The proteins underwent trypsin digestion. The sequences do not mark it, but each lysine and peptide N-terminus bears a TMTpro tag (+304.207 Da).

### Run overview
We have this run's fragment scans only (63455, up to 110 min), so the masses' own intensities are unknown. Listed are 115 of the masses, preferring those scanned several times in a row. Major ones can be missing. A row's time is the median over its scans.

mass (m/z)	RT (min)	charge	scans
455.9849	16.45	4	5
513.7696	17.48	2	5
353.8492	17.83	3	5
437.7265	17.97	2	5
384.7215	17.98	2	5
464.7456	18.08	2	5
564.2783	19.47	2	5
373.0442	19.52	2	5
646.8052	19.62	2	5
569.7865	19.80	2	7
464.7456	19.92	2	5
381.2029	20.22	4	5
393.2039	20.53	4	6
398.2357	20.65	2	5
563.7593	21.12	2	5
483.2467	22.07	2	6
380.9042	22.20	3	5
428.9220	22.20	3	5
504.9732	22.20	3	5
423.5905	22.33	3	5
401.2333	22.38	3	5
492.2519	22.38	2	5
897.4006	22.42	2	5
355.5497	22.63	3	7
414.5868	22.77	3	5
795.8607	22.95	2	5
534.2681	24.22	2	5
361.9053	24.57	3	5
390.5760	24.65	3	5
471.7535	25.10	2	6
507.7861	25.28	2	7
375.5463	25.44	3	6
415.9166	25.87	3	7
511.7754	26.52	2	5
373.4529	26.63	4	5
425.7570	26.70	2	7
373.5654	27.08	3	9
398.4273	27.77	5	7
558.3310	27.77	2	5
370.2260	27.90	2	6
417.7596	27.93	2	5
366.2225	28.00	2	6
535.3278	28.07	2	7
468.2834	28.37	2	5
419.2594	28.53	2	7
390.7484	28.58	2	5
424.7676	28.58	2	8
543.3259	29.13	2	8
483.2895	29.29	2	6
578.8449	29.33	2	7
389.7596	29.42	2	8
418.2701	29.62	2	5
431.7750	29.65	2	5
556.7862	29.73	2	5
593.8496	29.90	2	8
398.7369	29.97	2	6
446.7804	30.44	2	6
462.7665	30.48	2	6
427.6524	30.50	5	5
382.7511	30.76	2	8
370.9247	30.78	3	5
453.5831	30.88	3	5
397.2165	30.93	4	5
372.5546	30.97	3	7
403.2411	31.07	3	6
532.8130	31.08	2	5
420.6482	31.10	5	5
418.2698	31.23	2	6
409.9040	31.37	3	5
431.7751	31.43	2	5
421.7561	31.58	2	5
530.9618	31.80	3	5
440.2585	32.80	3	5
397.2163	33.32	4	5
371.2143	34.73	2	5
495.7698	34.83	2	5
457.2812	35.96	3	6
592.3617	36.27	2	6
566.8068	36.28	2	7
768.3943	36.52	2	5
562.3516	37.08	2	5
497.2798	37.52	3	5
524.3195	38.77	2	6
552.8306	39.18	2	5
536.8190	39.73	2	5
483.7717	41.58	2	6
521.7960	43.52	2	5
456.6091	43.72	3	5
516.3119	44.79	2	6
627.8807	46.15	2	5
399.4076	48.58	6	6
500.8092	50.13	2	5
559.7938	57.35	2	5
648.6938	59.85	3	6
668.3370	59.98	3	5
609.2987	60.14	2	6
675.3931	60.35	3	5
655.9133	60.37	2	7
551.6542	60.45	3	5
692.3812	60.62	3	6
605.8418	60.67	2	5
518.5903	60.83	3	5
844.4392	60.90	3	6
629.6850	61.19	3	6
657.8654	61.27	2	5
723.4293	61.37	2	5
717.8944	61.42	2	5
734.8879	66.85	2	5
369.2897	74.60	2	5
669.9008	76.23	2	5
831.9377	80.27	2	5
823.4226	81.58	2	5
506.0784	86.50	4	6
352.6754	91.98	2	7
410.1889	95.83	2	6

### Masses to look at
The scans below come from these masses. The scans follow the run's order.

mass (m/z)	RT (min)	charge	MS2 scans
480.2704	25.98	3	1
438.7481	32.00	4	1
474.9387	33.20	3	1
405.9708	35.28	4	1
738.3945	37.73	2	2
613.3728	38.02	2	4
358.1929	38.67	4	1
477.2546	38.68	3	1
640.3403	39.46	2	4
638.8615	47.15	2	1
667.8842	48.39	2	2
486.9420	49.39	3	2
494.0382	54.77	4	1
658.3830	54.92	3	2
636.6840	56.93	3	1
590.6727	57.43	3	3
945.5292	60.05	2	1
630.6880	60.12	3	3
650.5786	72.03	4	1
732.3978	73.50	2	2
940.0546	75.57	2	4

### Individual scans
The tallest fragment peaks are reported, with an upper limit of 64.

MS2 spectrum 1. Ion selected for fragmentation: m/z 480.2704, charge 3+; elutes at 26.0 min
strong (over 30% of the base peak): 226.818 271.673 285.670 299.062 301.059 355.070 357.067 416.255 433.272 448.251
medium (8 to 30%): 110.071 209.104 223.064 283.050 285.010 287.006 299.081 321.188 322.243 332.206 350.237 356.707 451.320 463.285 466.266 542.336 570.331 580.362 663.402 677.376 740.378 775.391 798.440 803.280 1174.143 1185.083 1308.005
Peak annotations: y1 = 451.32, y2 = 580.36, y4 = 798.44, b1 = 433.27, b2 = 570.33, b2^2 = 285.67, b3^2 = 321.19, b4^2 = 356.71, y3-64 = 663.40, a2 = 542.34, H immonium = 110.07
Peptide matches:
1) QHAAM(+15.99)EK (prob. 99%)

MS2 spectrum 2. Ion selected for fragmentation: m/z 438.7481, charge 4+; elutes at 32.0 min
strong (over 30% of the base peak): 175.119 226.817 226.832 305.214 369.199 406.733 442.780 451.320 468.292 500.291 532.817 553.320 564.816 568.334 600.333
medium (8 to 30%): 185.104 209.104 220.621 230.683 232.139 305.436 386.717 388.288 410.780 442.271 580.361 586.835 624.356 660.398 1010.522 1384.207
Peak annotations: y1 = 175.12, y2 = 232.14, y3 = 369.20, y3^2 = 185.10, y4^2 = 220.62, y5 = 553.32, y6 = 624.36, b2^2 = 442.78, b3^2 = 500.29, b4^2 = 564.82, b5^2 = 600.33, cleaved tag = 305.21
Peptide matches:
1) M(+15.99)KDEAIAHGR (prob. 99%)

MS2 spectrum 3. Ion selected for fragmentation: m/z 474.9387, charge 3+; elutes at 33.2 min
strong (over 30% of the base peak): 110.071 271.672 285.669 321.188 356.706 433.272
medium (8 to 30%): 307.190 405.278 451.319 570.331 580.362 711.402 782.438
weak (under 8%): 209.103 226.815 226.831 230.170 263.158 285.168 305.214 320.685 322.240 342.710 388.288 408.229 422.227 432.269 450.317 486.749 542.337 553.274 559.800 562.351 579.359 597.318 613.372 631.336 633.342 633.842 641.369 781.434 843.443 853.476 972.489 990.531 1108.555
Relative to scan 1, this peptide measures about 16.00 Da lighter. Shared peaks include that scan's b1, b2, b2^2, b3^2, b4^2, y1 and y2. Shifted by that mass: that scan's y4 to 782.44.
Peak annotations: y1 = 451.32, y2 = 580.36, y3 = 711.40, y4 = 782.44, y5 = 853.48, y6 = 990.53, b1 = 433.27, b2 = 570.33, b2^2 = 285.67, b3 = 641.37, b3^2 = 321.19, b4^2 = 356.71, b5 = 843.44, b5^2 = 422.23, b6 = 972.49, b6^2 = 486.75, y2-18 = 562.35, a1 = 405.28, a2 = 542.34, a3 = 613.37, int. HA = 209.10, H immonium = 110.07, cleaved tag = 305.21
Peptide matches:
1) QHAAMEK (prob. 99%)

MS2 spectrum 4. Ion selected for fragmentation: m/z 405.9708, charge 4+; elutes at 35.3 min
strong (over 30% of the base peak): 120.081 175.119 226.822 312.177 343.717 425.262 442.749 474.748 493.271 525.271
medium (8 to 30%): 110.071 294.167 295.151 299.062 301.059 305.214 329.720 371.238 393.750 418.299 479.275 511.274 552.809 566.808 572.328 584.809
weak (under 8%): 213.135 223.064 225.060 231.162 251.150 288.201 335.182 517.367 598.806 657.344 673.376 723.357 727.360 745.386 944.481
Peak annotations: y1 = 175.12, y2 = 312.18, y3 = 425.26, y3^2 = 213.14, y4 = 572.33, y5 = 673.38, b1^2 = 231.16, b3^2 = 343.72, b5^2 = 474.75, b6^2 = 525.27, b7^2 = 598.81, y2-18 = 294.17, y2-17 = 295.15, int. IH = 251.15, H immonium = 110.07, F immonium = 120.08, cleaved tag = 305.21
Peptide matches:
1) RPQM(+15.99)DTFIHR (prob. 99%)

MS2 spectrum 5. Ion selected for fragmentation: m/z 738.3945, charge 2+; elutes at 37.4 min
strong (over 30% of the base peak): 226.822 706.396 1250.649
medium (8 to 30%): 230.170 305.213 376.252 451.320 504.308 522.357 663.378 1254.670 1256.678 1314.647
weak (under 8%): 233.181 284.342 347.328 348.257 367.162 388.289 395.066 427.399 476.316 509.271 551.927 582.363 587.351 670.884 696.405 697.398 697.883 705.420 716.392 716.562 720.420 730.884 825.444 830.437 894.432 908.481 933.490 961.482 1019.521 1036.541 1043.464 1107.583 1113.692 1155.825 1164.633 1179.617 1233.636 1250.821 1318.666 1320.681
Peak annotations: y1 = 451.32, y2 = 582.36, y3 = 696.41, y4 = 825.44, b1 = 376.25, b2 = 504.31, b5 = 894.43, y5-64 = 908.48, y6-64 = 1036.54, b3-64 = 587.35, b4-64 = 716.39, b5-64 = 830.44, a1 = 348.26, a2 = 476.32, prec-64^2 = 706.40, cleaved tag = 305.21
Peptide matches:
1) AQM(+15.99)ENMK (prob. 99%)

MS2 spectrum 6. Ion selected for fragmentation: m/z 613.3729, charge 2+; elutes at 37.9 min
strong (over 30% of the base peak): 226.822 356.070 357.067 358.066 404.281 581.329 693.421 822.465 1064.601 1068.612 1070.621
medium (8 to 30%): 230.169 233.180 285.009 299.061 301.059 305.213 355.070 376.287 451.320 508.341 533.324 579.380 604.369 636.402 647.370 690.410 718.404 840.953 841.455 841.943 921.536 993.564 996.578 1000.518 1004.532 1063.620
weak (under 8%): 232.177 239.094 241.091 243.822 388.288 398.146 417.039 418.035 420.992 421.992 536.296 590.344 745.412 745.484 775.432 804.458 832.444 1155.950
Peak annotations: y1 = 451.32, y2 = 508.34, y3 = 579.38, y4 = 636.40, y5 = 693.42, y6 = 822.47, b1 = 404.28, b2 = 533.32, b3 = 590.34, b4 = 647.37, b5 = 718.40, b6 = 775.43, y6-18 = 804.46, a1 = 376.29, a5 = 690.41, prec-18^2 = 604.37, cleaved tag = 305.21
Peptide matches:
1) VEGGAGK (prob. 99%)

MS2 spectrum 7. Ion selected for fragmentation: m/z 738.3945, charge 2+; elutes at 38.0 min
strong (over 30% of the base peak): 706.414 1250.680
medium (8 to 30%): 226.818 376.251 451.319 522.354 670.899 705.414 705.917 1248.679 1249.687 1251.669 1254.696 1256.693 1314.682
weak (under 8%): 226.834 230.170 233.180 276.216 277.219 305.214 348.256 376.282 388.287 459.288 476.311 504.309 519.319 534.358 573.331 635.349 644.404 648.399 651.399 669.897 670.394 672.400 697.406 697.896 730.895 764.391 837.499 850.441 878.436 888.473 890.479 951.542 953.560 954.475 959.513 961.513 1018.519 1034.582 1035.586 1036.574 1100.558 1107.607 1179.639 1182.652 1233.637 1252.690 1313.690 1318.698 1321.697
Same precursor as scan 5. A modification may sit on another residue here, which would move the fragments between the two sites. Recurring here: that scan's b1, b2 and y1.
Peak annotations: y1 = 451.32, b1 = 376.25, b2 = 504.31, b3 = 635.35, b4 = 764.39, b5 = 878.44, y2-64 = 534.36, y3-64 = 648.40, y5-18 = 954.48, a1 = 348.26, a2 = 476.31, a5 = 850.44, cleaved tag = 305.21
Peptide matches:
1) AQMENM(+15.99)K (prob. 90%)

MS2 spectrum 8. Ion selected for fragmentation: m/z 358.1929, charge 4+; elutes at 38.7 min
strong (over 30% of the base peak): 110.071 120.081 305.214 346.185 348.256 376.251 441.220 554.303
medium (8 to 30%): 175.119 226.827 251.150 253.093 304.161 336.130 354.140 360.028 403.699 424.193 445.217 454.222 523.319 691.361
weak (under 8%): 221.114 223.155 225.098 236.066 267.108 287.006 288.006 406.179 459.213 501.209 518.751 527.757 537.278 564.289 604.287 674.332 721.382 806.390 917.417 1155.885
Peak annotations: y1 = 175.12, y2 = 304.16, y3 = 441.22, y3^2 = 221.11, y4 = 554.30, y5 = 691.36, y5^2 = 346.19, y6 = 806.39, y6^2 = 403.70, y7^2 = 454.22, y8^2 = 527.76, b1 = 376.25, b2 = 523.32, y3-17 = 424.19, y4-17 = 537.28, y5-17 = 674.33, y7-18^2 = 445.22, y8-18^2 = 518.75, b4-18 = 721.38, a1 = 348.26, int. HL-28 = 223.16, int. DH-28 = 225.10, int. HL = 251.15, int. DH = 253.09, int. HE = 267.11, int. TDH-18 = 336.13, int. TDH = 354.14, int. FTDH = 501.21, H immonium = 110.07, F immonium = 120.08, cleaved tag = 305.21
Peptide matches:
1) AFTDHLHER (prob. 99%)

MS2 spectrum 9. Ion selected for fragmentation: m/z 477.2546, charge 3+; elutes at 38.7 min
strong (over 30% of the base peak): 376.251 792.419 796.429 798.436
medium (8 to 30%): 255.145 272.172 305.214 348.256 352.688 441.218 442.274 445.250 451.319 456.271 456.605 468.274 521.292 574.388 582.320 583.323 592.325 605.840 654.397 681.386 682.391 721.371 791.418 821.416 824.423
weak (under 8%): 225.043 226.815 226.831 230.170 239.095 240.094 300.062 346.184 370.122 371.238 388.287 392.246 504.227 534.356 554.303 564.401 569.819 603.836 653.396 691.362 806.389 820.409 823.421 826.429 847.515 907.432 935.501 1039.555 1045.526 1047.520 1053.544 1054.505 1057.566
The same neutral mass as scan 8, at another charge and at about the same time. Recurring here: scan 8's b1, y3, y4, y5, y5^2 and y6.
Peak annotations: y3 = 441.22, y4 = 554.30, y5 = 691.36, y5^2 = 346.18, y6 = 806.39, y7 = 907.43, y8 = 1054.51, b1 = 376.25, a1 = 348.26, cleaved tag = 305.21
Peptide matches:
1) AFTDHLHER (prob. 90%)

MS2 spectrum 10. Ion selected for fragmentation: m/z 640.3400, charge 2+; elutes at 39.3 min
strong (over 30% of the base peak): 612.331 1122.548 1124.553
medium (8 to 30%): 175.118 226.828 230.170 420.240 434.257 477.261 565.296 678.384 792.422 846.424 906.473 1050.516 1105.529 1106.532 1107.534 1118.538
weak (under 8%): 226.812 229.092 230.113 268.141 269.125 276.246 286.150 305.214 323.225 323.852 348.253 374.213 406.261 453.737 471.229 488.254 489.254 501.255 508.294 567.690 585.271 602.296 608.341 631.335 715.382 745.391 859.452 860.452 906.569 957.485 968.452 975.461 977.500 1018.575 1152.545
Peak annotations: y1 = 175.12, y3 = 374.21, y4 = 488.25, y5 = 602.30, y6 = 715.38, y7 = 846.42, b1 = 434.26, b2 = 565.30, b3 = 678.38, b4 = 792.42, b5 = 906.47, b6 = 977.50, y2-17 = 286.15, y4-17 = 471.23, y5-17 = 585.27, a1 = 406.26, prec-18^2 = 631.34, cleaved tag = 305.21
Peptide matches:
1) Q(+0.98)MLNNAQR (prob. 99%)

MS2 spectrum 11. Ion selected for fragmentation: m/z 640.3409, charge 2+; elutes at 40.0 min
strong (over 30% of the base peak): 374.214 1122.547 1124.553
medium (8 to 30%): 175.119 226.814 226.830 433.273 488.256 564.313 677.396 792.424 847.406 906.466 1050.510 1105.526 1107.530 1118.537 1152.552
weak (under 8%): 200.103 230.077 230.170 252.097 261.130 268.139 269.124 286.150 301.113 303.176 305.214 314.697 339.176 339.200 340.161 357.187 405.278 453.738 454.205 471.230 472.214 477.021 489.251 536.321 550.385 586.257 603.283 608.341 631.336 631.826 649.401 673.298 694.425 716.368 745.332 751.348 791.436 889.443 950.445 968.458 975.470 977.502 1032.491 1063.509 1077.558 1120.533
Same precursor as scan 10. A modification may sit on another residue here, which would move the fragments between the two sites. The peaks in common include scan 10's b5, b6, y1 and y3.
Peak annotations: y1 = 175.12, y2 = 303.18, y3 = 374.21, y5 = 603.28, y6 = 716.37, y7 = 847.41, b1 = 433.27, b2 = 564.31, b3 = 677.40, b4 = 791.44, b5 = 906.47, b6 = 977.50, y2-17 = 286.15, y3-17 = 357.19, y4-18 = 471.23, y4-17 = 472.21, y5-17 = 586.26, b5-17 = 889.44, a1 = 405.28, a2 = 536.32, a3 = 649.40, prec-18^2 = 631.34, prec-17^2 = 631.83, int. NN(+0.98)A = 301.11, cleaved tag = 305.21
Peptide matches:
1) QMLNN(+0.98)AQR (prob. 55%)
2) QMLN(+0.98)NAQR (prob. 45%)

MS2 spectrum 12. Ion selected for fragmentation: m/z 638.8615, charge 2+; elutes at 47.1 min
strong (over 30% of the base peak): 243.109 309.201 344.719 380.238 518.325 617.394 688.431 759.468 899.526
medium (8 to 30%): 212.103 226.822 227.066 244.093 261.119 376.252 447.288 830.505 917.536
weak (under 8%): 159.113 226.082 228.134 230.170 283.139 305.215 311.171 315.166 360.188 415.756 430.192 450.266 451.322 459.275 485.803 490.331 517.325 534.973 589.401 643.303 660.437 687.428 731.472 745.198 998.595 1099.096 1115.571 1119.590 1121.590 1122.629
Peak annotations: y2 = 261.12, y3 = 360.19, b1 = 376.25, b2 = 447.29, b3 = 518.33, b4 = 617.39, b5 = 688.43, b6 = 759.47, b7 = 830.51, b8 = 917.54, y2-18 = 243.11, y2-17 = 244.09, y4-17 = 430.19, y7-17 = 643.30, b8-18 = 899.53, b9-18 = 998.60, a3 = 490.33, a4 = 589.40, a5 = 660.44, a6 = 731.47, int. VQ = 228.13, int. SVQ = 315.17, cleaved tag = 305.22
Peptide matches:
1) AAAVAAASVQN (prob. 99%)

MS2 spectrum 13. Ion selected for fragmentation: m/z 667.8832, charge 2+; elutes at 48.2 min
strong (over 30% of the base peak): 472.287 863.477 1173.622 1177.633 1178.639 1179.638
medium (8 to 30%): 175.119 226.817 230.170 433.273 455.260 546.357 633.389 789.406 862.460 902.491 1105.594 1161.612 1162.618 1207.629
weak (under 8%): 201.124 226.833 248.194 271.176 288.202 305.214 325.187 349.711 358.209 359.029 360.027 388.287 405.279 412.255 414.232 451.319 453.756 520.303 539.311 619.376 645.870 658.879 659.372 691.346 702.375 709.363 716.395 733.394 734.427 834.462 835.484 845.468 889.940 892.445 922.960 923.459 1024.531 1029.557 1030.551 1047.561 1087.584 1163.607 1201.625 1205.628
Peak annotations: y1 = 175.12, y2 = 288.20, y4 = 472.29, y6 = 702.38, y7 = 789.41, y8 = 902.49, b1 = 433.27, b2 = 546.36, b3 = 633.39, b4 = 734.43, b5 = 863.48, b7 = 1047.56, y2-17 = 271.18, y3-17 = 358.21, y4-17 = 455.26, b5-18 = 845.47, b7-18 = 1029.56, a1 = 405.28, a5 = 835.48, prec-18^2 = 658.88, prec-17^2 = 659.37, cleaved tag = 305.21, b7-18+i = 1030.55
Peptide matches:
1) QLSTEPSLR (prob. 99%)

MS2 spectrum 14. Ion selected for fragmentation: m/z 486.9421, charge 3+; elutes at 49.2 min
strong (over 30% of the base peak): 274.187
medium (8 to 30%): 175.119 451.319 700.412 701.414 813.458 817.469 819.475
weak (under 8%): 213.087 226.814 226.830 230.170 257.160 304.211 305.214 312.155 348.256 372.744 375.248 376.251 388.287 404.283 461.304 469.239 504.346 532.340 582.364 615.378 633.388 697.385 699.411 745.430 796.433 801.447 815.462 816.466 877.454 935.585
Peak annotations: y1 = 451.32, y2 = 582.36, y3 = 697.39, b1 = 404.28, b2 = 461.30, b3 = 532.34, b4 = 633.39, b6 = 877.45, b4-18 = 615.38, a3 = 504.35, cleaved tag = 305.21
Peptide matches:
1) VGATEDMK (prob. 90%)

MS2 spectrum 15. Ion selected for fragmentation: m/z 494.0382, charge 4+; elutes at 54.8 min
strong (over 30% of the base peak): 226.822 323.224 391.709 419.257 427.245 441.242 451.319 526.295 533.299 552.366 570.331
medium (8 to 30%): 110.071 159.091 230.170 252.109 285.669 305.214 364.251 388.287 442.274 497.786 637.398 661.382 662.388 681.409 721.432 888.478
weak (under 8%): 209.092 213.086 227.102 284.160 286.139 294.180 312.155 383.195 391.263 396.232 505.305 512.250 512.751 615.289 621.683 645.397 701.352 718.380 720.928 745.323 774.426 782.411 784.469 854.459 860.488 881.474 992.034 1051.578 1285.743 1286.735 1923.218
Peak annotations: y1 = 451.32, y2 = 552.37, y3 = 681.41, b1 = 442.27, b2 = 570.33, b2^2 = 285.67, b4 = 782.41, b4^2 = 391.71, b5 = 881.47, b5^2 = 441.24, b6^2 = 497.79, b7 = 1051.58, b7^2 = 526.30, y4-18^2 = 396.23, b4-17^2 = 383.20, int. PD = 213.09, int. PDV = 312.16, H immonium = 110.07, cleaved tag = 305.21
Peptide matches:
1) HQPDVIGLQETK (prob. 99%)

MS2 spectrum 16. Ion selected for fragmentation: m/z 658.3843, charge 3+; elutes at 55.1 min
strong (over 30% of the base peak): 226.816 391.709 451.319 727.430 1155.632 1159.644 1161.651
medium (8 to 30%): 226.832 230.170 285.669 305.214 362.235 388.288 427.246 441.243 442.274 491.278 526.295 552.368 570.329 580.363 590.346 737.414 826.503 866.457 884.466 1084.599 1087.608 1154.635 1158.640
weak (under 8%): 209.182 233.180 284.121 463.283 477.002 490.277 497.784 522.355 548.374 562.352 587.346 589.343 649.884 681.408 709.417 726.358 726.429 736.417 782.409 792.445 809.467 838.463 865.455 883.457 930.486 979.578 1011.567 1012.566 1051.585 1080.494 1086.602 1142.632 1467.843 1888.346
The same neutral mass as scan 15, in a different charge state and at about the same time. The peaks in common include scan 15's b4^2, b5^2, b6^2, b7, b7^2, y1, y2 and y3.
Peak annotations: y1 = 451.32, y2 = 552.37, y3 = 681.41, y4 = 809.47, y6 = 979.58, b1 = 442.27, b2 = 570.33, b2^2 = 285.67, b4 = 782.41, b4^2 = 391.71, b5^2 = 441.24, b6^2 = 497.78, b7 = 1051.59, b7^2 = 526.30, y4-17 = 792.45, cleaved tag = 305.21
Peptide matches:
1) HQPDVIGLQETK (prob. 99%)

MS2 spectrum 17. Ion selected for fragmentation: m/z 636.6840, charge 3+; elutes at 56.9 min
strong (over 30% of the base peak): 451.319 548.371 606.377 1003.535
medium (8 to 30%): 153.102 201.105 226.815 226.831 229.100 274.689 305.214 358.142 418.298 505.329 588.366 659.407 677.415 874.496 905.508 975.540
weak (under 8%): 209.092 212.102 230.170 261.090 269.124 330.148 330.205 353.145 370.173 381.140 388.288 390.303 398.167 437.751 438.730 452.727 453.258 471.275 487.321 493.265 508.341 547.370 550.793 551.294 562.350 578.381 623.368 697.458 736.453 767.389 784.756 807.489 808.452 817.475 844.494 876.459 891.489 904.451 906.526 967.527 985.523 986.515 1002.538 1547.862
Peak annotations: y1 = 451.32, y2 = 548.37, y2^2 = 274.69, y3 = 677.42, y4 = 808.45, y5 = 905.51, y5^2 = 453.26, b1 = 418.30, b2 = 505.33, b3 = 606.38, b5 = 817.48, b6 = 874.50, b7 = 1003.54, y3-18 = 659.41, y3-18^2 = 330.21, b2-18 = 487.32, b3-18 = 588.37, b7-18 = 985.52, b7-17 = 986.52, a1 = 390.30, a3 = 578.38, a7 = 975.54, int. PM-28 = 201.11, int. PN = 212.10, int. PM = 229.10, int. ME = 261.09, int. PNG = 269.12, int. EPM = 358.14, int. TPNG = 370.17, int. PNGE = 398.17, cleaved tag = 305.21
Peptide matches:
1) ISTPNGEPMEPK (prob. 99%)

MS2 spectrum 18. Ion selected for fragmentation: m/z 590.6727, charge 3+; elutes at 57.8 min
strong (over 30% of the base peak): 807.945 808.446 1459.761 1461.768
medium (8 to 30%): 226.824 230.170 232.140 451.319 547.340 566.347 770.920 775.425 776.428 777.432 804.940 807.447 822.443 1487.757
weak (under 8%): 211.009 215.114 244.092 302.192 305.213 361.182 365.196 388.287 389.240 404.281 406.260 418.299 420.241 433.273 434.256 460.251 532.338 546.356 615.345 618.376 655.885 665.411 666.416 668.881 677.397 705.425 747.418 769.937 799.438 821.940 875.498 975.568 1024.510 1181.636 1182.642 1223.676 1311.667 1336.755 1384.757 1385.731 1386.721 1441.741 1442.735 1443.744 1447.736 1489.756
Peak annotations: y2 = 232.14, y3 = 361.18, y4 = 460.25, y8 = 1223.68, y9 = 1336.76, y9^2 = 668.88, b1 = 434.26, b2 = 547.34, b3 = 618.38, b4 = 747.42, b6^2 = 655.89, b8^2 = 769.94, y2-17 = 215.11, a1 = 406.26, cleaved tag = 305.21
Peptide matches:
1) EIAEKMVEGR (prob. 90%)

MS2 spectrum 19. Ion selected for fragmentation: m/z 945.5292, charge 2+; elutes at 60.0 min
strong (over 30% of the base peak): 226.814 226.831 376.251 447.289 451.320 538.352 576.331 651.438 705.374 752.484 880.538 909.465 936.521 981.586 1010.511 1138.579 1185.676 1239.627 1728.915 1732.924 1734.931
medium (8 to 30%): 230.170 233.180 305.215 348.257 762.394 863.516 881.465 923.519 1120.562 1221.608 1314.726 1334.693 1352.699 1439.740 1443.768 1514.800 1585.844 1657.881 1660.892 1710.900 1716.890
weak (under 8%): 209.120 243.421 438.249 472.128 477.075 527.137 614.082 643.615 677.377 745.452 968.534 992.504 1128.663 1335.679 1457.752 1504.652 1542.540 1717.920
Peak annotations: y1 = 451.32, y2 = 538.35, y3 = 651.44, y4 = 752.48, y5 = 880.54, y6 = 981.59, y7 = 1128.66, y8 = 1185.68, y9 = 1314.73, y10 = 1443.77, y11 = 1514.80, b1 = 376.25, b2 = 447.29, b3 = 576.33, b4 = 705.37, b5 = 762.39, b6 = 909.47, b7 = 1010.51, b8 = 1138.58, b9 = 1239.63, b10 = 1352.70, b11 = 1439.74, y5-17 = 863.52, b7-18 = 992.50, b8-18 = 1120.56, b9-18 = 1221.61, b10-18 = 1334.69, b10-17 = 1335.68, a1 = 348.26, a4 = 677.38, a6 = 881.47, prec-18^2 = 936.52, cleaved tag = 305.22
Peptide matches:
1) AAEEGFTQTISK (prob. 99%)

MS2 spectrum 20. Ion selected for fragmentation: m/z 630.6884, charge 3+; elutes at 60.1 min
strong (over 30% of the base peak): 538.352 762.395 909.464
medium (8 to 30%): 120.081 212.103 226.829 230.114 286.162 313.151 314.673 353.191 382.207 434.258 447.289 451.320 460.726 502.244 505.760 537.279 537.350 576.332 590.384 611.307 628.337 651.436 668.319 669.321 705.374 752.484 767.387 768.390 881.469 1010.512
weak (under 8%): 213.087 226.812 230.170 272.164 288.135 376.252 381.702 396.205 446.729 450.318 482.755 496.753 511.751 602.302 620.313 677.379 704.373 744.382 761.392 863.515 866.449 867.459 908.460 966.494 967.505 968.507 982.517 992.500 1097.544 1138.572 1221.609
Same neutral mass as scan 19, at another charge and at about the same time. The peaks in common include scan 19's b5, b6, b7, b8, y1, y2, y3 and y4.
Peak annotations: y1 = 451.32, y2 = 538.35, y3 = 651.44, y4 = 752.48, b1 = 376.25, b2 = 447.29, b3 = 576.33, b4 = 705.37, b5 = 762.40, b6 = 909.46, b7 = 1010.51, b8 = 1138.57, y5-17 = 863.52, b5-18 = 744.38, b7-18 = 992.50, b9-18 = 1221.61, a4 = 677.38, a6 = 881.47, a7 = 982.52, int. TQ-18 = 212.10, int. TQ = 230.11, F immonium = 120.08
Peptide matches:
1) AAEEGFTQTISK (prob. 99%)
Apparently also in the isolation window: EHGYETVVMGASFR [z=3] - y5 = 537.28, b3 = 628.34, y6 = 668.32, y7 = 767.39, y9 = 967.51

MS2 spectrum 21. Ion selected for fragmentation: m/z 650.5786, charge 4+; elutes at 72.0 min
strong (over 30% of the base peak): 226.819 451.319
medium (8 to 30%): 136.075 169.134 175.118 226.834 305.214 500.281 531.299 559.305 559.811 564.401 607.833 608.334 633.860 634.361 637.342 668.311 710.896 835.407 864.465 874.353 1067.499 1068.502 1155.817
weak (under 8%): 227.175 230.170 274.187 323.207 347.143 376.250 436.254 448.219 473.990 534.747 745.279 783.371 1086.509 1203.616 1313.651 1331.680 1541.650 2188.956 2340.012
Peak annotations: no assignments
Peptide matches: none found

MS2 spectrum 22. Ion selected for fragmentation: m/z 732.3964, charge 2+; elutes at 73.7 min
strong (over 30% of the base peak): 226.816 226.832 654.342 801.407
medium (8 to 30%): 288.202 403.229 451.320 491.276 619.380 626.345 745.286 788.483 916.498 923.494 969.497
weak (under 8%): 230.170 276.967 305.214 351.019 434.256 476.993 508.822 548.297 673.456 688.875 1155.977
Peak annotations: no assignments
Peptide matches: unassigned

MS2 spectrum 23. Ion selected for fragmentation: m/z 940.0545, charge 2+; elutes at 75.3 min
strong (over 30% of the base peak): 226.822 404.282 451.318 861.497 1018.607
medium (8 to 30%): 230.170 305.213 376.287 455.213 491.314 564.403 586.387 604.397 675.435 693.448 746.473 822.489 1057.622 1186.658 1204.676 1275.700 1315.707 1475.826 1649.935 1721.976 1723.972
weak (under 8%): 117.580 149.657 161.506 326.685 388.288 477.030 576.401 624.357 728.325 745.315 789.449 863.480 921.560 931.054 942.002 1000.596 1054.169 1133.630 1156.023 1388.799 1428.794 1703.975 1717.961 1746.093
Peak annotations: y1 = 451.32, y2 = 564.40, y3 = 693.45, y4 = 822.49, y5 = 921.56, y6 = 1018.61, y7 = 1133.63, y8 = 1204.68, y9 = 1275.70, y10 = 1388.80, y11 = 1475.83, b1 = 404.28, b2 = 491.31, b3 = 604.40, b4 = 675.44, b5 = 746.47, b6 = 861.50, b8 = 1057.62, b9 = 1186.66, b10 = 1315.71, b11 = 1428.79, y6-18 = 1000.60, b3-18 = 586.39, a1 = 376.29, a3 = 576.40, prec-18^2 = 931.05, int. PVEE = 455.21, cleaved tag = 305.21
Peptide matches:
1) VSLAADPVEEIK (prob. 99%)

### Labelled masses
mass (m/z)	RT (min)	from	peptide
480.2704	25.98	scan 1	QHAAM(+15.99)EK
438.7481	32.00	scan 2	M(+15.99)KDEAIAHGR
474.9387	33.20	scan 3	QHAAMEK
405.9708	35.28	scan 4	RPQM(+15.99)DTFIHR
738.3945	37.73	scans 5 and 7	AQM(+15.99)ENMK
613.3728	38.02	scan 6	VEGGAGK
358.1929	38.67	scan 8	AFTDHLHER
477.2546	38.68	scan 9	AFTDHLHER
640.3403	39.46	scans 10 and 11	Q(+0.98)MLNNAQR
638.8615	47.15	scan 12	AAAVAAASVQN
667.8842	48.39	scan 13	QLSTEPSLR
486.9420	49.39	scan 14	VGATEDMK
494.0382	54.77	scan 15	HQPDVIGLQETK
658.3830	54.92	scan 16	HQPDVIGLQETK
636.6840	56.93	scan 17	ISTPNGEPMEPK
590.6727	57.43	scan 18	EIAEKMVEGR
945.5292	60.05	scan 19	AAEEGFTQTISK
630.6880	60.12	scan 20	AAEEGFTQTISK
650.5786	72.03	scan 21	unlabelled
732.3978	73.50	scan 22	unlabelled
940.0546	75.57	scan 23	VSLAADPVEEIK